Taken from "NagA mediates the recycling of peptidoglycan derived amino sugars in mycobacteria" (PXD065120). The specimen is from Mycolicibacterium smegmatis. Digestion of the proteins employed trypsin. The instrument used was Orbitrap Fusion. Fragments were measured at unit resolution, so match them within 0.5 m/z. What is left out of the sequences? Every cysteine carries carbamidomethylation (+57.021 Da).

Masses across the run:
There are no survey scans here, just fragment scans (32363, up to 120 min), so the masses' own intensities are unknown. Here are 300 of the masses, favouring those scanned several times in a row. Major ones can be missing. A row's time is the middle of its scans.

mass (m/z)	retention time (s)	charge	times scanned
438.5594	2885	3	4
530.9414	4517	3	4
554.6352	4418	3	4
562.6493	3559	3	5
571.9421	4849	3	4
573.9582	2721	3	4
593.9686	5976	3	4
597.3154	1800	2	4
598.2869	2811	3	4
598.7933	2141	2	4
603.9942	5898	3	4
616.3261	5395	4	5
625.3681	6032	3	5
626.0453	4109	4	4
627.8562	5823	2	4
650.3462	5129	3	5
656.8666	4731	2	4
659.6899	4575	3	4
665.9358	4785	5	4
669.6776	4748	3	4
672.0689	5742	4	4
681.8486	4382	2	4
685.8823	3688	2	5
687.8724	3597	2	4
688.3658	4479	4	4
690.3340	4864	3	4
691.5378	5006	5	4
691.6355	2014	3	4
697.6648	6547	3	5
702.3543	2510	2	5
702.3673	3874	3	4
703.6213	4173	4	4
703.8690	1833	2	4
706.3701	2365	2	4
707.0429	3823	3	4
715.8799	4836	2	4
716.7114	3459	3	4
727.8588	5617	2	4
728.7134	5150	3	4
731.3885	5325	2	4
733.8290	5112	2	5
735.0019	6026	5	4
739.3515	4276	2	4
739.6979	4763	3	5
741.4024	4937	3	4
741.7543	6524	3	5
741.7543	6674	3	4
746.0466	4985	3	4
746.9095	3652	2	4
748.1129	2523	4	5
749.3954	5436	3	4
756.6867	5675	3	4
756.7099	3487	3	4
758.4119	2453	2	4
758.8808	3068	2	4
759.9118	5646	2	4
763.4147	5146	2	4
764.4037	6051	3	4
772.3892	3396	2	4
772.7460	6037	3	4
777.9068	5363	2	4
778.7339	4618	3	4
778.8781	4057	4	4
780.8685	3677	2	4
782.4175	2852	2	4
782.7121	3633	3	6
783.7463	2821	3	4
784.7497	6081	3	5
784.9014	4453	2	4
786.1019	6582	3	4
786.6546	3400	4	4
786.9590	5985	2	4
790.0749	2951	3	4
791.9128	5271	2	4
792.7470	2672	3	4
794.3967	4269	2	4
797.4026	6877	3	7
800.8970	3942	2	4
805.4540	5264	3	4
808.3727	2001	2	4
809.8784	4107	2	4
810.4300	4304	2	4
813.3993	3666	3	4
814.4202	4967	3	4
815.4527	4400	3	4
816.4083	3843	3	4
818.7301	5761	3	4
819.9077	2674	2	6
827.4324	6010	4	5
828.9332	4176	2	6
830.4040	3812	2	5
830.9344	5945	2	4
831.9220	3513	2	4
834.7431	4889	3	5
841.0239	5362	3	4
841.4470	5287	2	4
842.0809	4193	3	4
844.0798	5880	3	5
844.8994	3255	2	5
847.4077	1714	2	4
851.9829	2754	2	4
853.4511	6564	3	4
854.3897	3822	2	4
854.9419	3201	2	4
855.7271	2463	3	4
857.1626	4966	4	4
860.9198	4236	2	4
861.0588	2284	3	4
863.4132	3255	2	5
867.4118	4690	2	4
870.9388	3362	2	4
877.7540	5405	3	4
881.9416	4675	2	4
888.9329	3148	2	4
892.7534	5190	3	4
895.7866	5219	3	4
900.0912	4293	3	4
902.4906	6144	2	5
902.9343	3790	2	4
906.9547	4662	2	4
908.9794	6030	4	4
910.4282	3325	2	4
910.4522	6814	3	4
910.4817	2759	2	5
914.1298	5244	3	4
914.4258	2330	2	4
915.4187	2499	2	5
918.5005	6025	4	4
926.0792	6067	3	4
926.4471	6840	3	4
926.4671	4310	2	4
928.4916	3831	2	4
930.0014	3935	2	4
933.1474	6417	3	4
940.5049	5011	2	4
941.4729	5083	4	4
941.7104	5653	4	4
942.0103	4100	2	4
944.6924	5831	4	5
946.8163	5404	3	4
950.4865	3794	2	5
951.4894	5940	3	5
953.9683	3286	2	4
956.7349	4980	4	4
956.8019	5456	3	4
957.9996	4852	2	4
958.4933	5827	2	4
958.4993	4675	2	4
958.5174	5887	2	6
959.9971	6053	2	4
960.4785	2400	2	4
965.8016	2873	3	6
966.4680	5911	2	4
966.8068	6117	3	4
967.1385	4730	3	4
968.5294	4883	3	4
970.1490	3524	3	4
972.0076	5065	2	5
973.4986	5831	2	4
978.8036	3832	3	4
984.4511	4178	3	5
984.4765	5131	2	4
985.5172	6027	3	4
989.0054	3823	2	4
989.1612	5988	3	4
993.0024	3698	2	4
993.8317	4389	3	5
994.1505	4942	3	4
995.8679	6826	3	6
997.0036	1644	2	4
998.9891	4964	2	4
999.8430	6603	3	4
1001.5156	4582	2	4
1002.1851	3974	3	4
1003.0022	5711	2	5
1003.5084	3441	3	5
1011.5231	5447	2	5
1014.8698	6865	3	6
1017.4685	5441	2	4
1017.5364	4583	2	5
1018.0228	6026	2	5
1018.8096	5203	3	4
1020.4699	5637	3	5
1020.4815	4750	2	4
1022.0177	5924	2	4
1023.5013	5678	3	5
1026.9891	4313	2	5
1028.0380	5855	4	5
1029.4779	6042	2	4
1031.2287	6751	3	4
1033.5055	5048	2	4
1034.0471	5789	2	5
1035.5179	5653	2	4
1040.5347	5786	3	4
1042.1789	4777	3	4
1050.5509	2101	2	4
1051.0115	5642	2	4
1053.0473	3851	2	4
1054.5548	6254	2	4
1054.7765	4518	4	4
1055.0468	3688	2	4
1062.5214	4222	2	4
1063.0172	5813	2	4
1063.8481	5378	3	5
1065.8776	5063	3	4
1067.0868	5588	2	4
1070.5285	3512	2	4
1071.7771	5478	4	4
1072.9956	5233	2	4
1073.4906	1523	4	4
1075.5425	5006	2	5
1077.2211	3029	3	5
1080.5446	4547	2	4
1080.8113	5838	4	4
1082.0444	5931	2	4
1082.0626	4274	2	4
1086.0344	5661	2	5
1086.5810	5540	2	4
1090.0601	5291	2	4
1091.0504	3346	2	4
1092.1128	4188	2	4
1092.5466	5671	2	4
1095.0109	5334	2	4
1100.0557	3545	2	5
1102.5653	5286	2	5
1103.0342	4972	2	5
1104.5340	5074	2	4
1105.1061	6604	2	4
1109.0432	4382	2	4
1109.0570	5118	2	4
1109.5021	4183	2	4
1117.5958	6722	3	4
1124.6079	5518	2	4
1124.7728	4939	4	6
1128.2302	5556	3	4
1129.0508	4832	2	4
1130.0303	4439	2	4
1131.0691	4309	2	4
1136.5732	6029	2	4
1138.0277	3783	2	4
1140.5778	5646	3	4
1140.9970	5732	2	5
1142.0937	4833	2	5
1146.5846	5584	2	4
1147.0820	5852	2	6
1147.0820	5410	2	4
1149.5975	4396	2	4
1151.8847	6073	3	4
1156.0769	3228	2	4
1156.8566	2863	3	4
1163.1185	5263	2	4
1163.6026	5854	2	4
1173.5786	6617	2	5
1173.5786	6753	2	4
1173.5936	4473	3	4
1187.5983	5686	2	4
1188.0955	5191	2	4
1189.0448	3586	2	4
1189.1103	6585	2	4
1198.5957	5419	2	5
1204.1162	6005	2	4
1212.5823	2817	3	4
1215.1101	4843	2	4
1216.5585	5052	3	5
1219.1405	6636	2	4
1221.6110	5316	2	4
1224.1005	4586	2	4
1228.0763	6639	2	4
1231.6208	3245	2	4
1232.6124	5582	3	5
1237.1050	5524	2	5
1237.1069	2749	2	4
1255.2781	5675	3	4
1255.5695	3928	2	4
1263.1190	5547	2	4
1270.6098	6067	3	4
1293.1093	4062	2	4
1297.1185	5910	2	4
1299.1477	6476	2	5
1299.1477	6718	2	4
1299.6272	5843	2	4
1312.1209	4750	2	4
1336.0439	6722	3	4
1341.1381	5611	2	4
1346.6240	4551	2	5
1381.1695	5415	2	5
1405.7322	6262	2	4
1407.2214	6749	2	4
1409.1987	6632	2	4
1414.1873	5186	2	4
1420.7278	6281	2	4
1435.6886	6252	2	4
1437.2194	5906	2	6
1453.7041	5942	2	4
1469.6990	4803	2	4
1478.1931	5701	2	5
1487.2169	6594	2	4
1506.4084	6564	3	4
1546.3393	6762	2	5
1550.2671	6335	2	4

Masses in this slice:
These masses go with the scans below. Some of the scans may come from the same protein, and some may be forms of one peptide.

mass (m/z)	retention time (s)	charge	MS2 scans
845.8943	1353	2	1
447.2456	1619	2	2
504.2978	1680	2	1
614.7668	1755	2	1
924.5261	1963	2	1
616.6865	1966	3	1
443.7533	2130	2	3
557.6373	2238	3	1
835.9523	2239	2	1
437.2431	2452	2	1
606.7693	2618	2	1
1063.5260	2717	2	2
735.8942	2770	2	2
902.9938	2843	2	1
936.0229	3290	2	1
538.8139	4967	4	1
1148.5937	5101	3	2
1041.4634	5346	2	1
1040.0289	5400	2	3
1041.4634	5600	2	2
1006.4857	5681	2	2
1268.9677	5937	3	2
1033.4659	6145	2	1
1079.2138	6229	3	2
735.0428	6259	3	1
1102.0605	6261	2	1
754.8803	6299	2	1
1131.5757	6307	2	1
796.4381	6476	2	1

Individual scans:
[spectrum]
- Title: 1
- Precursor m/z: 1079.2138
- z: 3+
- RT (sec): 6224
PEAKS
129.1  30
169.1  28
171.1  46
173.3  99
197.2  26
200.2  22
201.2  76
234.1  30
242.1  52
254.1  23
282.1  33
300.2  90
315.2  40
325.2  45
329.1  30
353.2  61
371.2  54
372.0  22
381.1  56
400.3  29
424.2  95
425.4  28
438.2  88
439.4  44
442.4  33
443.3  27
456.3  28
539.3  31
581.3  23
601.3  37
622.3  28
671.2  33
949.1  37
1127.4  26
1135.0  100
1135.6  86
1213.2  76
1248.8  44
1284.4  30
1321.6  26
Likeliest peptide: SIVAALDAAGVPVIEVTHGDGLGGSSFNYGFSK
Reliability: 90%
Protein: 4-hydroxy-2-oxovalerate aldolase 2 (bphI-2, A0R4S6)
Identified fragments:
  1135.0 y22++
  424.2 b5-H2O+
  300.2 b3+
  438.2 y4+
  201.2 b2+
  353.2 b4-H2O+
  381.1 y3+
  371.2 b4+
  601.3 y5+
  442.4 b5+
  129.1 y1-H2O+
  234.1 y2+

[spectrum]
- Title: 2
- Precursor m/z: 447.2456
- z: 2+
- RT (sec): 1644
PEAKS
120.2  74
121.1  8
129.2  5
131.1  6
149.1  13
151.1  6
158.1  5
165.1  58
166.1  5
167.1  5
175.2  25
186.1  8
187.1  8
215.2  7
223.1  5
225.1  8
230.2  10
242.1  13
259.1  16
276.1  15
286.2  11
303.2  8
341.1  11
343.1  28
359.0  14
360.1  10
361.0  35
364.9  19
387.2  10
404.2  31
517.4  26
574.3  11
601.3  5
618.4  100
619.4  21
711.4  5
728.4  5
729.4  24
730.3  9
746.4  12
Likeliest peptide: FQTLTQR
Reliability: 98%
Protein: Acyl-CoA dehydrogenase domain protein (MSMEG_6512, A0R6D7)
Identified fragments:
  618.4 y5+
  404.2 y3+
  517.4 y4+
  175.2 y1+
  729.4 y6-NH3+
  619.4 y5+ M+1
  364.9 y6-H2O++
  259.1 b2-NH3+
  276.1 b2+
  746.4 y6+
  574.3 b5-NH3+
  286.2 y2-NH3+
  387.2 y3-NH3+
  730.3 y6-NH3+ M+1
  303.2 y2+
  601.3 y5-NH3+
  158.1 y1-NH3+
  728.4 y6-H2O+

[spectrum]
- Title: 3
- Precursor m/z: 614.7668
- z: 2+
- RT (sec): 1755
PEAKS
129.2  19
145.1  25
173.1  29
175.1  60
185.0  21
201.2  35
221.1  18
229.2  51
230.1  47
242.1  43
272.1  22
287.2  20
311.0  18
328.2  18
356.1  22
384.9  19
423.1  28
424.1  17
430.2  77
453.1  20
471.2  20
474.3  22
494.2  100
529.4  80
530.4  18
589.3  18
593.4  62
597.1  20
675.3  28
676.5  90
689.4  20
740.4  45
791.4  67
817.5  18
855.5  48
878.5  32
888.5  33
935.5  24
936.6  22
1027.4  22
Likeliest peptide: GGDGSDFVATM[Oxidation]R
Reliability: 99%
Protein: dTDP-4-dehydrorhamnose reductase (rmlD, A0QTF8)
Identified fragments:
  494.2 y4+
  593.4 y5+
  175.1 y1+
  855.5 y7+
  740.4 y6+
  423.1 y3+
  356.1 b5-H2O+
  287.2 b4+
  471.2 b6-H2O+

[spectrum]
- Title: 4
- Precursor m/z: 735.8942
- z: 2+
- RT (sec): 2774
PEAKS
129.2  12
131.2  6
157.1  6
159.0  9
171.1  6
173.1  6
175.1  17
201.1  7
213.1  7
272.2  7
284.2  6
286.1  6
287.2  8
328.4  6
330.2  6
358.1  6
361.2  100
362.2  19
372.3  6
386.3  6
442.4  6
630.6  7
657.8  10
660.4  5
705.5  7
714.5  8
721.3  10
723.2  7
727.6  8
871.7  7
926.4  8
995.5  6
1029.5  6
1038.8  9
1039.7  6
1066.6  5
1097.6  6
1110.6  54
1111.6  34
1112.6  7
Likeliest peptide: SAQAGLTPLRDWR
Reliability: 99%
Protein: dTDP-4-dehydrorhamnose reductase (rmlD, A0QTF8)
Identified fragments:
  361.2 y2+
  1110.6 b11+
  1111.6 b11+ M+1
  362.2 y2+ M+1
  175.1 y1+
  287.2 b3+
  330.2 a4+
  131.2 a2+
  995.5 b10+
  358.1 b4+
  157.1 y1-H2O+

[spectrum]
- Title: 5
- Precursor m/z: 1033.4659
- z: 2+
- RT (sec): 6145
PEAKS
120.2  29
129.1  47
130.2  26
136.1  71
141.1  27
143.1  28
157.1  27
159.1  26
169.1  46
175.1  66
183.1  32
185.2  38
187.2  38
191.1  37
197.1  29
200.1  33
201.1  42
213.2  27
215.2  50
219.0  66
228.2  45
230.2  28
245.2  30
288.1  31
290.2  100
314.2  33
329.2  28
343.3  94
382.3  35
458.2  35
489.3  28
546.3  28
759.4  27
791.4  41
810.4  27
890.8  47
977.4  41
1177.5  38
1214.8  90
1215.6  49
Likeliest peptide: SMAFYASMSIADGEFDPVK
Reliability: 90%
Protein: Acyl-CoA dehydrogenase domain protein (MSMEG_6512, A0R6D7)
Identified fragments:
  290.2 b3+
  343.3 y3+
  136.1 immonium Y
  219.0 b2+
  129.1 y1-H2O+
  228.2 y2-H2O+
  201.1 b2-H2O+
  977.4 y9+
  791.4 y7+
  1177.5 y11+
  191.1 a2+
  458.2 y4+
  120.2 immonium F
  489.3 y9++
  546.3 y10++

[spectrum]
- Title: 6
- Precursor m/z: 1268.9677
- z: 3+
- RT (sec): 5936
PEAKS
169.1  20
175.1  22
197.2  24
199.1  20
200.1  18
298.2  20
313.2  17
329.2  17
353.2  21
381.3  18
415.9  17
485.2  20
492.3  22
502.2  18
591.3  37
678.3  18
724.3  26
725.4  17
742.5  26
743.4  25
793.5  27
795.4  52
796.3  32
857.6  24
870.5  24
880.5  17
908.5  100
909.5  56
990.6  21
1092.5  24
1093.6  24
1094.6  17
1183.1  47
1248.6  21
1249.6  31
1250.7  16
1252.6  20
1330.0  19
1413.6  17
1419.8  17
Likeliest peptide: TASHGQAAAIPTVTLNDDNTLPVVGIGVGELSDSEAER
Reliability: 90%
Protein: Aldo-keto reductase MSMEG_2407/MSMEI_2346 (MSMEG_2407, A0QV09)
Identified fragments:
  908.5 b10+
  909.5 b10+ M+1
  795.4 b9+
  1183.1 y35+++
  591.3 y5+
  796.3 b9+ M+1
  793.5 y7+
  724.3 b8+
  1092.5 y10+
  857.6 y17++
  175.1 y1+
  1248.6 y12+
  199.1 b4++
  1419.8 b15+
  880.5 a10+

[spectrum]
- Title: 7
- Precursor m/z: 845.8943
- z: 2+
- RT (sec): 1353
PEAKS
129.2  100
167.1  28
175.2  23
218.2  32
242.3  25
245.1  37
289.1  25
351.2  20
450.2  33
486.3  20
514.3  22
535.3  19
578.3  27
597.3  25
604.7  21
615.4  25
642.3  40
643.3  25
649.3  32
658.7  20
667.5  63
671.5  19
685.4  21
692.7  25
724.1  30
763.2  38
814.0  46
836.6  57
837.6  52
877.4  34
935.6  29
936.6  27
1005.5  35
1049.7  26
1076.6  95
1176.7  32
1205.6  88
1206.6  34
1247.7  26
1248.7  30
Likeliest peptide: EDIKEAQNNGGSICR
Reliability: 99%
Protein: 4-hydroxy-2-oxovalerate aldolase 2 (bphI-2, A0R4S6)
Identified fragments:
  1076.6 y10+
  1205.6 y11+
  667.5 y12++
  836.6 prec-H2O++
  763.2 y7+
  245.1 b2+
  1005.5 y9+
  877.4 y8+
  1206.6 y11+ M+1
  649.3 y6+
  724.1 y13++
  597.3 b5-H2O+
  615.4 b5+
  175.2 y1+
  486.3 b4+
  535.3 y4+

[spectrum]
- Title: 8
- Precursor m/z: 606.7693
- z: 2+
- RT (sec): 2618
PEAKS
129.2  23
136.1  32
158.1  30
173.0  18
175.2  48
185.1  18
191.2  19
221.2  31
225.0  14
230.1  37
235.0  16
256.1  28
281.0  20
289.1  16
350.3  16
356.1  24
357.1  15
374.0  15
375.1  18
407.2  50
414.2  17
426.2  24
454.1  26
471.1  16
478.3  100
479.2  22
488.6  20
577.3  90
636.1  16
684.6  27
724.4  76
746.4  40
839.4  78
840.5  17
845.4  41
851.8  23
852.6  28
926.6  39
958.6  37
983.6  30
Relative to scan 3, this peptide measures about 15.99 Da lighter. Shared peaks include scan 3's y1+. Moved by the same mass: scan 3's y3+ to 407.2, y4+ to 478.3, y5+ to 577.3, y6+ to 724.4, y7+ to 839.4.
Likeliest peptide: GGDGSDFVATMR
Reliability: 99%
Protein: dTDP-4-dehydrorhamnose reductase (rmlD, A0QTF8)
Identified fragments:
  478.3 y4+
  577.3 y5+
  839.4 y7+
  724.4 y6+
  407.2 y3+
  175.2 y1+
  926.6 y8+
  230.1 b3+
  158.1 y1-NH3+
  983.6 y9+
  356.1 b5-H2O+
  479.2 y4+ M+1
  840.5 y7+ M+1
  636.1 b7+
  471.1 b6-H2O+
  289.1 y2-NH3+

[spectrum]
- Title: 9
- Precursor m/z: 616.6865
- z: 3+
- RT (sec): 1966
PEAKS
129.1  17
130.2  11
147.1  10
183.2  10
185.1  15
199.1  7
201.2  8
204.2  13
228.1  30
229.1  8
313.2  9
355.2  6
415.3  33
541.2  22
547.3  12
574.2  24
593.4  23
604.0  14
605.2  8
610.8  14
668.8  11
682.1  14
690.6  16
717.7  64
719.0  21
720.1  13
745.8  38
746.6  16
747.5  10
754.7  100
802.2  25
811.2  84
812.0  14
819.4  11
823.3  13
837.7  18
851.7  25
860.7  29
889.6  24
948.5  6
Likeliest peptide: AGVIATSLRPRPVDGPGGK
Reliability: 99%
Protein: Quinone oxidoreductase (MSMEG_6362, A0R5Y8)
Identified fragments:
  754.7 y15++
  811.2 y16++
  717.7 b14++
  745.8 b15++
  415.3 y5+
  228.1 b3+
  860.7 y17++
  851.7 b18++ or y17-H2O++
  574.2 y17+++
  593.4 y18+++
  541.2 y16+++
  719.0 y14++
  129.1 b2+
  823.3 b17++
  204.2 y2+
  668.8 y13++
  147.1 y1+
  313.2 a4+
  948.5 b10-H2O+

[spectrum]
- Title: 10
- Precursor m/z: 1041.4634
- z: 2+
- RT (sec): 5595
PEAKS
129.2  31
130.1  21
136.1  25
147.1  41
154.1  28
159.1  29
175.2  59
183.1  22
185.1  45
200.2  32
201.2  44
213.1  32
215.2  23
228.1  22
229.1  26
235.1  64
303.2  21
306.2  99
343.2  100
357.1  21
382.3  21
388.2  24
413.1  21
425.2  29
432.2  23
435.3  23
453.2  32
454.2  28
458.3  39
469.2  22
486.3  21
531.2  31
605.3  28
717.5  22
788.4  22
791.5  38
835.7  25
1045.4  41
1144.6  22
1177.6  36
Relative to scan 5, the neutral mass is about 16.00 Da heavier. Shared peaks include scan 5's y3+, y4+, y7+ and y11+. Moved by the same mass: that scan's b2+ to 235.1, b3+ to 306.2.
Likeliest peptide: SM[Oxidation]AFYASMSIADGEFDPVK
Reliability: 99%
Protein: Acyl-CoA dehydrogenase domain protein (MSMEG_6512, A0R6D7)
Identified fragments:
  343.2 y3+
  306.2 b3+
  235.1 b2+
  147.1 y1+
  458.3 y4+
  791.5 y7+
  1177.6 y11+
  453.2 b4+
  129.2 y1-H2O+
  425.2 a4+
  605.3 y5+
  229.1 y2-NH3+
  136.1 immonium Y
  435.3 b4-H2O+
  228.1 y2-H2O+

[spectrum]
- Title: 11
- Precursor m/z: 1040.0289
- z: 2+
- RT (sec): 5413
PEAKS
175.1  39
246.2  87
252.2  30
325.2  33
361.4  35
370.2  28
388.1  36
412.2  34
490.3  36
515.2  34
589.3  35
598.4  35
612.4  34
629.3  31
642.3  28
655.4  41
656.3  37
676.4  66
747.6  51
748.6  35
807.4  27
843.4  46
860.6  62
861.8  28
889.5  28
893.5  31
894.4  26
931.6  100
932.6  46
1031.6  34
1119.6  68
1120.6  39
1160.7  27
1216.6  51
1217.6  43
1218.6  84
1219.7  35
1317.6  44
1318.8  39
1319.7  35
Likeliest peptide: EVNAGYNIVTEAYGPLGVGR
Reliability: 90%
Protein: Aldo-keto reductase MSMEG_2407/MSMEI_2346 (MSMEG_2407, A0QV09)
Identified fragments:
  1218.6 y12+
  1119.6 y11+
  843.4 b8-H2O+
  655.4 y7+
  1120.6 y11+ M+1
  175.1 y1+
  388.1 y4+
  1219.7 y12+ M+1
  598.4 y6+
  325.2 b3-H2O+
  370.2 y4-H2O+
  889.5 y9+

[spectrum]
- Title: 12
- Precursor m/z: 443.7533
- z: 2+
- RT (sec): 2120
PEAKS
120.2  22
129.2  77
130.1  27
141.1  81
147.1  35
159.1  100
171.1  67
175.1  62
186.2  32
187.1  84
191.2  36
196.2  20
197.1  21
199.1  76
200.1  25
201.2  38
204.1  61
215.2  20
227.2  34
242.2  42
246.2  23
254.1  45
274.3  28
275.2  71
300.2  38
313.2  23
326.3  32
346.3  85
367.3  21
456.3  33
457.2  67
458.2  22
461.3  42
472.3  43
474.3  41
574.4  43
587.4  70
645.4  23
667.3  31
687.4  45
Likeliest peptide: ADLLQAAGK
Reliability: 99%
Protein: Quinone oxidoreductase (MSMEG_6362, A0R5Y8)
Identified fragments:
  159.1 a2+
  346.3 y4+
  187.1 b2+
  275.2 y3+
  587.4 y6+
  204.1 y2+
  474.3 y5+
  300.2 b3+
  147.1 y1+
  186.2 y2-H2O+

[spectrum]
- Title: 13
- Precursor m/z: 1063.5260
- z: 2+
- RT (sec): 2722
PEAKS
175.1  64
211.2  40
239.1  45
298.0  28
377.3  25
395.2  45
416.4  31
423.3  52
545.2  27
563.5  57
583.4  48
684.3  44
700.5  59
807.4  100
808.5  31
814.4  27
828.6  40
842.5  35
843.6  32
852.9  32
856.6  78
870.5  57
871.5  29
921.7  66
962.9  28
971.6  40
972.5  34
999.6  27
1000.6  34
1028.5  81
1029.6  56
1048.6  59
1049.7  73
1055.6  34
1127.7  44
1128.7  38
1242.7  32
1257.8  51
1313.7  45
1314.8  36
Likeliest peptide: IATHCTEADVSIQHFGLAR
Reliability: 99%
Protein: 4-hydroxy-2-oxovalerate aldolase 2 (bphI-2, A0R4S6)
Identified fragments:
  1028.5 y9+
  175.1 y1+
  700.5 y6+
  563.5 y5+
  1029.6 y9+ M+1
  423.3 b4+
  583.4 b5+
  1313.7 y12+
  1127.7 y10+
  684.3 b6+
  971.6 y17++
  828.6 y7+
  1128.7 y10+ M+1
  1314.8 y12+ M+1
  1242.7 y11+
  416.4 y4+
  962.9 y17-H2O++ or y17-NH3++
  999.6 b9+

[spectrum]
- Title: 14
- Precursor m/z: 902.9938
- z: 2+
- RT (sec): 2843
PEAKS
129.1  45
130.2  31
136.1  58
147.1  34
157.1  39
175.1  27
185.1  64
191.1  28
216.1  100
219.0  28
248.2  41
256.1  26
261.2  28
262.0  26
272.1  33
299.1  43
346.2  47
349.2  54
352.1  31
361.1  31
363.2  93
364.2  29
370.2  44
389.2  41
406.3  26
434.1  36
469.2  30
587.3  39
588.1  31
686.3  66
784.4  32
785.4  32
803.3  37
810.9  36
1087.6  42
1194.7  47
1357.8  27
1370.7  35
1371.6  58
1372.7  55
Likeliest peptide: AIAASGIPRDEIYVTTK
Reliability: 90%
Protein: Aldo-keto reductase MSMEG_2407/MSMEI_2346 (MSMEG_2407, A0QV09)
Identified fragments:
  185.1 b2+
  136.1 immonium Y
  349.2 y3+
  1194.7 b12+
  129.1 y1-H2O+
  248.2 y2+
  157.1 a2+
  810.9 y15++
  147.1 y1+
  1357.8 b13+
  256.1 b3+

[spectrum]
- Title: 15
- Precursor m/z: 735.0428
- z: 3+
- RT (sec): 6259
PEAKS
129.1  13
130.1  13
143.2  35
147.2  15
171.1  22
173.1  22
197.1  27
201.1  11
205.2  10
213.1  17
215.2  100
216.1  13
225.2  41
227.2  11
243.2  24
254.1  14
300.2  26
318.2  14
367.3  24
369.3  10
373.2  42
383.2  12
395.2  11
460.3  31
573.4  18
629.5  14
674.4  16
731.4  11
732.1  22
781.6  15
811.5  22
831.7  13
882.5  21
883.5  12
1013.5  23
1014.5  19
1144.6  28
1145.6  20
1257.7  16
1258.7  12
Likeliest peptide: ELGLETVGFLMMAHTISPEK
Reliability: 99%
Protein: 4-hydroxy-2-oxovalerate aldolase 2 (bphI-2, A0R4S6)
Identified fragments:
  215.2 a2+
  373.2 y3+
  225.2 b2-H2O+
  460.3 y4+
  1144.6 y10+
  300.2 b3+
  243.2 b2+
  1013.5 y9+
  811.5 y7+
  882.5 y8+
  1145.6 y10+ M+1
  1014.5 y9+ M+1
  573.4 y5+
  1257.7 y11+
  674.4 y6+
  147.2 y1+
  629.5 y11++
  129.1 y1-H2O+
  831.7 y15++
  883.5 y8+ M+1
  1258.7 y11+ M+1
  395.2 b4-H2O+
  731.4 y13++

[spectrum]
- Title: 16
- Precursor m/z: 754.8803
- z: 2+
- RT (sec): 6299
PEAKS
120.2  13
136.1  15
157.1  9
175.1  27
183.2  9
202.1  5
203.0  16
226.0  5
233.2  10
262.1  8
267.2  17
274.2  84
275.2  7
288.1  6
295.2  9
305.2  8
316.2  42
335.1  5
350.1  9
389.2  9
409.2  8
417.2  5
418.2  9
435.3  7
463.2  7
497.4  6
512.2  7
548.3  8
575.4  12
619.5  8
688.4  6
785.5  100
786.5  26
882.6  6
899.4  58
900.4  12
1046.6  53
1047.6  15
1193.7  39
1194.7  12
Likeliest peptide: SDIFFNPIWDVR
Reliability: 99%
Protein: 4-hydroxy-2-oxovalerate aldolase 2 (bphI-2, A0R4S6)
Identified fragments:
  785.5 y6+
  274.2 y2+
  899.4 y7+
  1046.6 y8+
  316.2 b3+
  1193.7 y9+
  175.1 a2+ or y1+
  786.5 y6+ M+1
  203.0 b2+
  1047.6 y8+ M+1
  120.2 immonium F
  900.4 y7+ M+1
  575.4 y4+
  1194.7 y9+ M+1
  389.2 y3+
  157.1 y1-H2O+
  435.3 a4+
  463.2 b4+
  688.4 y5+
  882.6 y7-NH3+
  288.1 a3+

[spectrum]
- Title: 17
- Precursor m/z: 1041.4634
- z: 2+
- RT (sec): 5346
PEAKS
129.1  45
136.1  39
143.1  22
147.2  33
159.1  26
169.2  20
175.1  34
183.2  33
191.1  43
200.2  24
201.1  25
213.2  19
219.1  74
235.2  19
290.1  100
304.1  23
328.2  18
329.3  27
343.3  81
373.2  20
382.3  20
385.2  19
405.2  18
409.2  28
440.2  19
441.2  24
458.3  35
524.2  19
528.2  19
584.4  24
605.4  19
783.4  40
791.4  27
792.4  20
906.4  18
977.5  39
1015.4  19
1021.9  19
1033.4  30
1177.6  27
Same precursor as scan 10, but 4 min earlier. A modification may sit on another residue here, which would move the fragments between the two sites. Shared peaks include scan 10's y1+, y3+, y4+, y5+, y7+ and y11+.
Likeliest peptide: SMAFYASM[Oxidation]SIADGEFDPVK
Reliability: 99%
Protein: Acyl-CoA dehydrogenase domain protein (MSMEG_6512, A0R6D7)
Identified fragments:
  290.1 b3+
  343.3 y3+
  219.1 b2+
  129.1 y1-H2O+
  191.1 a2+
  136.1 immonium Y
  977.5 y9+
  458.3 y4+
  147.2 y1+
  1033.4 prec-NH3++
  409.2 a4+
  791.4 y7+
  1177.6 y11+
  201.1 b2-H2O+
  441.2 y4-NH3+
  440.2 y4-H2O+
  605.4 y5+
  906.4 y8+

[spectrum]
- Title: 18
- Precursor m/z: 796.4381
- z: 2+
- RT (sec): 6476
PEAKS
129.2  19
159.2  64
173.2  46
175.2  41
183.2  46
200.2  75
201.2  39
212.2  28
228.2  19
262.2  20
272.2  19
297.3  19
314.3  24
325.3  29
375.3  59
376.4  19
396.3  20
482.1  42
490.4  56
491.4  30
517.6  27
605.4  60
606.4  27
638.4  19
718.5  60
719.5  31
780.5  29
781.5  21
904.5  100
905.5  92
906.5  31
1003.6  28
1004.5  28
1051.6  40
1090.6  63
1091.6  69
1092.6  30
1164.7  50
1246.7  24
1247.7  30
Likeliest peptide: TVAGVIDEALTTVFR
Reliability: 90%
Protein: tRNA pseudouridine synthase A (truA, I7FGI9)
Identified fragments:
  1164.7 y10+
  173.2 a2+
  183.2 b2-H2O+
  175.2 y1+
  1051.6 y9+
  1246.7 y11-NH3+
  272.2 b3+
  638.4 b7-H2O+

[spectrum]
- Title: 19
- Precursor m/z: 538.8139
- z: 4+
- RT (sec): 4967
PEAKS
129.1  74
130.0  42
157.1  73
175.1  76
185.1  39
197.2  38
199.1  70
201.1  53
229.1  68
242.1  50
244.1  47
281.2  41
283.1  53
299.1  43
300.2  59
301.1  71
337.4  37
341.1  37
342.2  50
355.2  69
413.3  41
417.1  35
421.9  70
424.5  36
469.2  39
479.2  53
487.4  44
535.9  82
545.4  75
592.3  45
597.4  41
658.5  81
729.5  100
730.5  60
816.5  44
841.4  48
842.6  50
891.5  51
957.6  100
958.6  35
Likeliest peptide: KLIGGQEDQLIDIALEIKR
Reliability: 99%
Protein: 4-hydroxy-2-oxovalerate aldolase 2 (bphI-2, A0R4S6)
Identified fragments:
  957.6 y8+
  729.5 y6+
  535.9 y9++
  658.5 y5+
  175.1 y1+
  545.4 y4+
  157.1 y1-H2O+
  355.2 b3+
  730.5 y6+ M+1
  242.1 b2+
  842.6 y7+
  841.4 b8+
  592.3 y10++
  597.4 b6+
  958.6 y8+ M+1

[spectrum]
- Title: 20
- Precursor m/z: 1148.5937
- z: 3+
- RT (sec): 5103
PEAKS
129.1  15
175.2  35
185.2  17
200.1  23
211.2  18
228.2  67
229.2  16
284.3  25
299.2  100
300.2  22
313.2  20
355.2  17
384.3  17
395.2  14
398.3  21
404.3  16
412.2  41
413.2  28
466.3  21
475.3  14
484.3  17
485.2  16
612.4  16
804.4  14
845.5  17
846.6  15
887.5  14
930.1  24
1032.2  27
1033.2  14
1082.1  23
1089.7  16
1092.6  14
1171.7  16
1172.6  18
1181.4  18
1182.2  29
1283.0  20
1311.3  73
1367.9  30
Likeliest peptide: VQALVAELGSDAQVGFHGHENLGLGVANSVEAVR
Reliability: 90%
Protein: 4-hydroxy-2-oxovalerate aldolase 2 (bphI-2, A0R4S6)
Identified fragments:
  299.2 b3+
  228.2 b2+
  412.2 b4+
  175.2 y1+
  1032.2 y20++
  930.1 y18++
  200.1 a2+
  211.2 b2-NH3+
  1181.4 y23++
  384.3 a4+
  845.5 y8+
  1171.7 y12+
  395.2 b4-NH3+

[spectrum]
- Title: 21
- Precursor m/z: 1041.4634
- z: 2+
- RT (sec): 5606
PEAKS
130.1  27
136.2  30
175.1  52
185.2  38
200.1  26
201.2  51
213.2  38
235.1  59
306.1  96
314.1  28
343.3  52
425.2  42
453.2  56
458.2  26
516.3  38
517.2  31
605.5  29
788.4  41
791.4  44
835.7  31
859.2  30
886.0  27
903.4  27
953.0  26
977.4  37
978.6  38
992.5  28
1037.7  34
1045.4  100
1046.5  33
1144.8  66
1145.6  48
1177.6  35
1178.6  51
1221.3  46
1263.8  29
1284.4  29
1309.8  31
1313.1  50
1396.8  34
Same precursor as scan 10 and at about the same time. Shared peaks include scan 10's b2+, b3+, b4+, y3+, y4+, y5+, y7+ and y11+.
Likeliest peptide: SM[Oxidation]AFYASMSIADGEFDPVK
Reliability: 99%
Protein: Acyl-CoA dehydrogenase domain protein (MSMEG_6512, A0R6D7)
Identified fragments:
  306.1 b3+
  235.1 b2+
  453.2 b4+
  343.3 y3+
  791.4 y7+
  425.2 a4+
  977.4 y9+
  1177.6 y11+
  136.2 immonium Y
  605.5 y5+
  992.5 b9+
  130.1 y1-NH3+
  458.2 y4+

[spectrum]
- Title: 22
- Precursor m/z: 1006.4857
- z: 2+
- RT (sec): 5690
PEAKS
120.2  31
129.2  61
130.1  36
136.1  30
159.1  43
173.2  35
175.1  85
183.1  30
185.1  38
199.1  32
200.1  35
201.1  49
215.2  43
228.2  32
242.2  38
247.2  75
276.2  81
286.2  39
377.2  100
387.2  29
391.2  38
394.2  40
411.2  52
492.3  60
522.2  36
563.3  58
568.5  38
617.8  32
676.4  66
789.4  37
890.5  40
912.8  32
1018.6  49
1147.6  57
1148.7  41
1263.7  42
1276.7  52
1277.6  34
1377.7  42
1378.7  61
Likeliest peptide: MDFQLTEEQTLLADTTR
Reliability: 99%
Protein: Acyl-CoA dehydrogenase domain protein (MSMEG_6512, A0R6D7)
Identified fragments:
  377.2 y3+
  175.1 y1+
  276.2 y2+
  247.2 b2+
  676.4 y6+
  492.3 y4+
  563.3 y5+
  1147.6 y10+
  1276.7 y11+
  1018.6 y9+
  1377.7 y12+
  1148.7 y10+ M+1
  890.5 y8+
  394.2 b3+
  789.4 y7+
  522.2 b4+
  1277.6 y11+ M+1
  120.2 immonium F
  387.2 y7-NH3++

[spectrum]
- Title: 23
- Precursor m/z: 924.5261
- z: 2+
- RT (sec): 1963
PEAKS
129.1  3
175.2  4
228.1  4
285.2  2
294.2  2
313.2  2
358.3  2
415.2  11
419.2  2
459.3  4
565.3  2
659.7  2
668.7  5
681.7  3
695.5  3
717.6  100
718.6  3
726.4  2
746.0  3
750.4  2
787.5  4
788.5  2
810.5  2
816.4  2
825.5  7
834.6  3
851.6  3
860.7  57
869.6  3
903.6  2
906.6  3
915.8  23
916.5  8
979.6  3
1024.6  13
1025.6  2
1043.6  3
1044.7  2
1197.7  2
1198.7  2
The same neutral mass as scan 9, at another charge and at about the same time. Recurring here: scan 9's b3+, b14++, y5+ and y17++.
Likeliest peptide: AGVIATSLRPRPVDGPGGK
Reliability: 99%
Protein: Quinone oxidoreductase (MSMEG_6362, A0R5Y8)
Identified fragments:
  717.6 b14++
  860.7 y17++
  915.8 prec-H2O++
  415.2 y5+
  916.5 prec-NH3++
  228.1 b3+
  869.6 b9+
  695.5 b8-H2O+
  979.6 y10+
  726.4 y8+
  313.2 a4+
  358.3 y4+

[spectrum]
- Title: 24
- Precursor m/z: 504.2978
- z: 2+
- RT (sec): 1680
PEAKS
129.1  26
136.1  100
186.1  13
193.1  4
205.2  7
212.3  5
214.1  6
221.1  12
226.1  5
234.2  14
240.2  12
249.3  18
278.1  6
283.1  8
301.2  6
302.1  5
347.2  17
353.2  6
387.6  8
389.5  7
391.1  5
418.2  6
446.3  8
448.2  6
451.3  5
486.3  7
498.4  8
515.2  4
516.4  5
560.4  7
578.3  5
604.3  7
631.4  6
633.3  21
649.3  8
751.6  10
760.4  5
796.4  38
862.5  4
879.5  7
Likeliest peptide: KQFGVTLSK
Reliability: 99%
Protein: Acyl-CoA dehydrogenase domain protein (MSMEG_6512, A0R6D7)
Identified fragments:
  129.1 y1-H2O+
  347.2 y3+
  234.2 y2+
  240.2 b2-NH3+
  751.6 y7+
  604.3 y6+
  560.4 b5+
  879.5 y8+
  448.2 y4+
  862.5 y8-NH3+

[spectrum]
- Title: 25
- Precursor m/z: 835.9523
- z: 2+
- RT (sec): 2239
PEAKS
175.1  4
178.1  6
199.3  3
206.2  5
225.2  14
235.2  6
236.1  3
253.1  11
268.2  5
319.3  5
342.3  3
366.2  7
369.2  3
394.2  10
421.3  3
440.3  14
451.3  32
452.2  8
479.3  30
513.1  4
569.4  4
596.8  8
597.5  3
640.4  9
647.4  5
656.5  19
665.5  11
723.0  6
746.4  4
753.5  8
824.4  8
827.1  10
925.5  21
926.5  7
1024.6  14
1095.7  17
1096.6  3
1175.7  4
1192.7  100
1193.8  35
Likeliest peptide: LLDHPAVTAIAEAHGR
Reliability: 99%
Protein: Aldo-keto reductase MSMEG_2407/MSMEI_2346 (MSMEG_2407, A0QV09)
Identified fragments:
  1192.7 y12+
  1193.8 y12+ M+1
  451.3 a4+
  479.3 b4+
  925.5 y9+
  656.5 y13-H2O++
  1095.7 y11+
  440.3 y4+
  1024.6 y10+
  665.5 y13++
  827.1 prec-H2O++
  640.4 y6+
  824.4 y8+
  753.5 y7+
  926.5 y9+ M+1
  723.0 y14++
  647.4 b6+
  746.4 b7+
  513.1 y10++
  569.4 y5+
  175.1 y1+
  1175.7 y12-NH3+
  199.3 a2+
  342.3 b3+
  369.2 y3+
  1096.6 y11+ M+1

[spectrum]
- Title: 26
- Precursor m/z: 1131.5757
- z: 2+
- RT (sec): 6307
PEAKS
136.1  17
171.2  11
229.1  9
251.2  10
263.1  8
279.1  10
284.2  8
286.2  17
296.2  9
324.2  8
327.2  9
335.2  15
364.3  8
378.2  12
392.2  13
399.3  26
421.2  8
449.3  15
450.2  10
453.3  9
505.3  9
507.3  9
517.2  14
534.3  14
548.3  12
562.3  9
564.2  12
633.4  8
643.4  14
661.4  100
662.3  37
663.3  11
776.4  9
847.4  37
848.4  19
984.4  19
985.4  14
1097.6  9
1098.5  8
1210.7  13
Likeliest peptide: LGLDYVDLYLIHWPGGDTSK
Reliability: 99%
Protein: Aldo-keto reductase MSMEG_2407/MSMEI_2346 (MSMEG_2407, A0QV09)
Identified fragments:
  661.4 y7+ or b6+
  847.4 y8+
  399.3 b4+
  848.4 y8+ M+1
  984.4 y9+
  136.1 immonium Y
  335.2 y3+
  985.4 y9+ M+1
  534.3 a5+
  643.4 b6-H2O+ or y7-H2O+
  1210.7 y11+
  564.2 y6+
  171.2 b2+
  450.2 y4+
  562.3 b5+
  507.3 y5+
  1097.6 y10+
  776.4 b7+
  284.2 b3+
  633.4 a6+

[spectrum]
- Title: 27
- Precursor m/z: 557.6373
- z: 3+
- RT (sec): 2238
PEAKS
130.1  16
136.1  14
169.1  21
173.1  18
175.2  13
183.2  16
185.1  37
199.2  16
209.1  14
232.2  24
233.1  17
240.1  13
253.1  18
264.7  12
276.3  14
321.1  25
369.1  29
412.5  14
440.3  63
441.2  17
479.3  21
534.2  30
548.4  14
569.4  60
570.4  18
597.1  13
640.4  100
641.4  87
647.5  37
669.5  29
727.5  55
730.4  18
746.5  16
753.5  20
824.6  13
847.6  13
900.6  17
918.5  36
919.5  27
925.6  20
Same neutral mass as scan 25, at another charge and at about the same time. Recurring here: that scan's y1+, y3+, y4+, y5+, y6+, y7+, y8+ and y9+.
Likeliest peptide: LLDHPAVTAIAEAHGR
Reliability: 99%
Protein: Aldo-keto reductase MSMEG_2407/MSMEI_2346 (MSMEG_2407, A0QV09)
Identified fragments:
  640.4 y6+
  440.3 y4+
  569.4 y5+
  647.5 b6+
  185.1 y3++
  918.5 b9+
  369.1 y3+
  919.5 b9+ M+1
  232.2 y2+
  479.3 b4+
  753.5 y7+
  925.6 y9+
  570.4 y5+ M+1
  900.6 b9-H2O+
  441.2 y4+ M+1
  746.5 b7+
  199.2 a2+
  548.4 y11++
  209.1 b2-H2O+
  824.6 y8+
  597.1 y12++
  175.2 y1+
  847.6 b8+
  240.1 b4++

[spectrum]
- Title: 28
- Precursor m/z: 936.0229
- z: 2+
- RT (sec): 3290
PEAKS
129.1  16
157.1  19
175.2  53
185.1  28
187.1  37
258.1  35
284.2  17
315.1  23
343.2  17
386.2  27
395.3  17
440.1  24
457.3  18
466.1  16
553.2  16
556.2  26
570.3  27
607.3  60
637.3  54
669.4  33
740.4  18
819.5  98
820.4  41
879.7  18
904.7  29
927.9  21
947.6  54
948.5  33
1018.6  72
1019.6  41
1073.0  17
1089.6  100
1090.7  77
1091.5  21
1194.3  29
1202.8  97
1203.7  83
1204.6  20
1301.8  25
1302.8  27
Likeliest peptide: LAGEQAVLAAKPDAYVVR
Reliability: 99%
Protein: dTDP-4-dehydrorhamnose reductase (rmlD, A0QTF8)
Identified fragments:
  1089.6 y10+
  819.5 y7+
  1202.8 y11+
  1203.7 y11+ M+1
  1090.7 y10+ M+1
  1018.6 y9+
  607.3 y5+
  947.6 y8+
  175.2 y1+
  1019.6 y9+ M+1
  820.4 y7+ M+1
  948.5 y8+ M+1
  669.4 b7+
  185.1 b2+
  570.3 b6+
  1301.8 y12+
  927.9 prec-NH3++
  157.1 y1-H2O+ or a2+
  879.7 y17++
  343.2 a4+
  553.2 b6-NH3+

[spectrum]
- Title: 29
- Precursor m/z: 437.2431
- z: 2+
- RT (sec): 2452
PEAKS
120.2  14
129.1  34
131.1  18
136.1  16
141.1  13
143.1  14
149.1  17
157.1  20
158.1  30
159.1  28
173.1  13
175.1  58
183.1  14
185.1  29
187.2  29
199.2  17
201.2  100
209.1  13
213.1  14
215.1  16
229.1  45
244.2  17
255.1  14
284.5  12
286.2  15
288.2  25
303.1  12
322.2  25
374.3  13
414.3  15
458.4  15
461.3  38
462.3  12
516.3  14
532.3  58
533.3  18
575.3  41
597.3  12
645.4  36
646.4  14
Likeliest peptide: DLLASAAGR
Reliability: 99%
Protein: Thioesterase superfamily protein (MSMEG_0128, A0QNQ6)
Identified fragments:
  201.2 a2+
  532.3 y6+
  175.1 y1+
  229.1 b2+
  461.3 y5+
  645.4 y7+
  158.1 y1-NH3+
  533.3 y6+ M+1
  215.1 y2-NH3+
  286.2 y3-NH3+
  646.4 y7+ M+1
  374.3 y4+
  303.1 y3+
  462.3 y5+ M+1

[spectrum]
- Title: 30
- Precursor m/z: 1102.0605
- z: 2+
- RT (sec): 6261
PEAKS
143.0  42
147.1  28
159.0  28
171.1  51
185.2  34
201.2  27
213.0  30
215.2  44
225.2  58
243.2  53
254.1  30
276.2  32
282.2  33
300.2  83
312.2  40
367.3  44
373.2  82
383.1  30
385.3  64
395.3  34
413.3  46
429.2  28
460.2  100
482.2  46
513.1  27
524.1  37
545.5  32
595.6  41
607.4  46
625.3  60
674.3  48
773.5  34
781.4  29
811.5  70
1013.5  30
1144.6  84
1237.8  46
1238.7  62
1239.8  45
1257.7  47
Same neutral mass as scan 15, at another charge and at about the same time. Recurring here: scan 15's y1+, y3+, y4+, y6+, y7+, y9+, y10+ and y11+.
Likeliest peptide: ELGLETVGFLMMAHTISPEK
Reliability: 99%
Protein: 4-hydroxy-2-oxovalerate aldolase 2 (bphI-2, A0R4S6)
Identified fragments:
  460.2 y4+
  1144.6 y10+
  300.2 b3+
  373.2 y3+
  811.5 y7+
  385.3 a4+
  625.3 b6-H2O+
  225.2 b2-H2O+
  243.2 b2+
  674.3 y6+
  1257.7 y11+
  413.3 b4+
  215.2 a2+
  395.3 b4-H2O+
  282.2 b3-H2O+
  276.2 y2+
  1013.5 y9+
  781.4 b8-H2O+
  147.1 y1+

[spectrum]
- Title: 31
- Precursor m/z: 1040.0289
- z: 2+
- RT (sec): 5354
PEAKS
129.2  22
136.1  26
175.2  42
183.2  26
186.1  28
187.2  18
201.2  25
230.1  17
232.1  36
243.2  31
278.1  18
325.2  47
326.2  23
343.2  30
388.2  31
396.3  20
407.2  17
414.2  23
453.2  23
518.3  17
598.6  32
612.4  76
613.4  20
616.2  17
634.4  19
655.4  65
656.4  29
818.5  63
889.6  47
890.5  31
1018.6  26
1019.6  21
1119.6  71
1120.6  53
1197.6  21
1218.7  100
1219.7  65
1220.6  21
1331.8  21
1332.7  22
The same precursor as scan 11. The peaks in common include scan 11's y1+, y4+, y6+, y7+, y9+, y11+ and y12+.
Likeliest peptide: EVNAGYNIVTEAYGPLGVGR
Reliability: 99%
Protein: Aldo-keto reductase MSMEG_2407/MSMEI_2346 (MSMEG_2407, A0QV09)
Identified fragments:
  1218.7 y12+
  1119.6 y11+
  1219.7 y12+ M+1
  655.4 y7+
  818.5 y8+
  1120.6 y11+ M+1
  325.2 b3-H2O+
  889.6 y9+
  175.2 y1+
  232.1 y2+
  598.6 y6+
  890.5 y9+ M+1
  388.2 y4+
  343.2 b3+
  656.4 y7+ M+1
  136.1 immonium Y
  1018.6 y10+
  201.2 a2+
  453.2 b5-H2O+
  414.2 b4+
  1332.7 y13+ M+1
  1331.8 y13+
  1019.6 y10+ M+1
  396.3 b4-H2O+
  634.4 b6+
  616.2 b6-H2O+

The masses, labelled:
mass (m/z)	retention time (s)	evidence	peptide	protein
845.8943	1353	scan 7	EDIKEAQNNGGSICR	bphI-2
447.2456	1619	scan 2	FQTLTQR	Acyl-CoA dehydrogenase domain protein (A0R6D7)
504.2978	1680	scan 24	KQFGVTLSK	Acyl-CoA dehydrogenase domain protein (A0R6D7)
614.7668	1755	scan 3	GGDGSDFVATM[Oxidation]R	rmlD
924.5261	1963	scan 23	AGVIATSLRPRPVDGPGGK	Quinone oxidoreductase (A0R5Y8)
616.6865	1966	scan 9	AGVIATSLRPRPVDGPGGK	Quinone oxidoreductase (A0R5Y8)
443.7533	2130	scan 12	ADLLQAAGK	Quinone oxidoreductase (A0R5Y8)
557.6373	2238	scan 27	LLDHPAVTAIAEAHGR	MSMEG_2407
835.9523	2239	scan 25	LLDHPAVTAIAEAHGR	MSMEG_2407
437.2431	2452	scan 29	DLLASAAGR	Thioesterase superfamily protein (A0QNQ6)
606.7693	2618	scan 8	GGDGSDFVATMR	rmlD
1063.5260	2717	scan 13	IATHCTEADVSIQHFGLAR	bphI-2
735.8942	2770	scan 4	SAQAGLTPLRDWR	rmlD
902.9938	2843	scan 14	AIAASGIPRDEIYVTTK	MSMEG_2407
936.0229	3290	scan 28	LAGEQAVLAAKPDAYVVR	rmlD
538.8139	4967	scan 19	KLIGGQEDQLIDIALEIKR	bphI-2
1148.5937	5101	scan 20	VQALVAELGSDAQVGFHGHENLGLGVANSVEAVR	bphI-2
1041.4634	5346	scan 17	SMAFYASM[Oxidation]SIADGEFDPVK	Acyl-CoA dehydrogenase domain protein (A0R6D7)
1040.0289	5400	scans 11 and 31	EVNAGYNIVTEAYGPLGVGR	MSMEG_2407
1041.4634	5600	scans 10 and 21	SM[Oxidation]AFYASMSIADGEFDPVK	Acyl-CoA dehydrogenase domain protein (A0R6D7)
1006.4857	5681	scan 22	MDFQLTEEQTLLADTTR	Acyl-CoA dehydrogenase domain protein (A0R6D7)
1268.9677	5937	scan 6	TASHGQAAAIPTVTLNDDNTLPVVGIGVGELSDSEAER	MSMEG_2407
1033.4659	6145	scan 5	SMAFYASMSIADGEFDPVK	Acyl-CoA dehydrogenase domain protein (A0R6D7)
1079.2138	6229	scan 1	SIVAALDAAGVPVIEVTHGDGLGGSSFNYGFSK	bphI-2
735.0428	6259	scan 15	ELGLETVGFLMMAHTISPEK	bphI-2
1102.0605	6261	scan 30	ELGLETVGFLMMAHTISPEK	bphI-2
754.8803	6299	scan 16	SDIFFNPIWDVR	bphI-2
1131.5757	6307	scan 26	LGLDYVDLYLIHWPGGDTSK	MSMEG_2407
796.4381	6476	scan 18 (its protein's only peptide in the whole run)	TVAGVIDEALTTVFR	truA (rests on one peptide)

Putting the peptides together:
- Scans 1, 7, 13, 15, 16, 19, 20 and 30: 7 peptides of 4-hydroxy-2-oxovalerate aldolase 2 (bphI-2, A0R4S6). These scans cover residues 2-13, 37-69, 100-153, 187-220 and 323-341 of its 349 residues.
- Scans 2, 5, 10, 17, 21, 22 and 24: 4 peptides of Acyl-CoA dehydrogenase domain protein (MSMEG_6512, A0R6D7). These scans cover residues 1-17, 253-268 and 281-299 of its 369 residues.
- Scans 3, 4, 8 and 28: 3 peptides of dTDP-4-dehydrorhamnose reductase (rmlD, A0QTF8). These scans cover residues 162-179, 186-197 and 292-304 of its 327 residues.
- Scans 6, 11, 14, 25, 26, 27 and 31: 5 peptides of Aldo-keto reductase MSMEG_2407/MSMEI_2346 (MSMEG_2407, A0QV09). These scans cover residues 2-39, 67-83, 105-124 and 183-218 of its 283 residues.
- Scans 9, 12 and 23: 2 peptides of Quinone oxidoreductase (MSMEG_6362, A0R5Y8). These scans cover residues 39-47 and 252-270 of its 325 residues.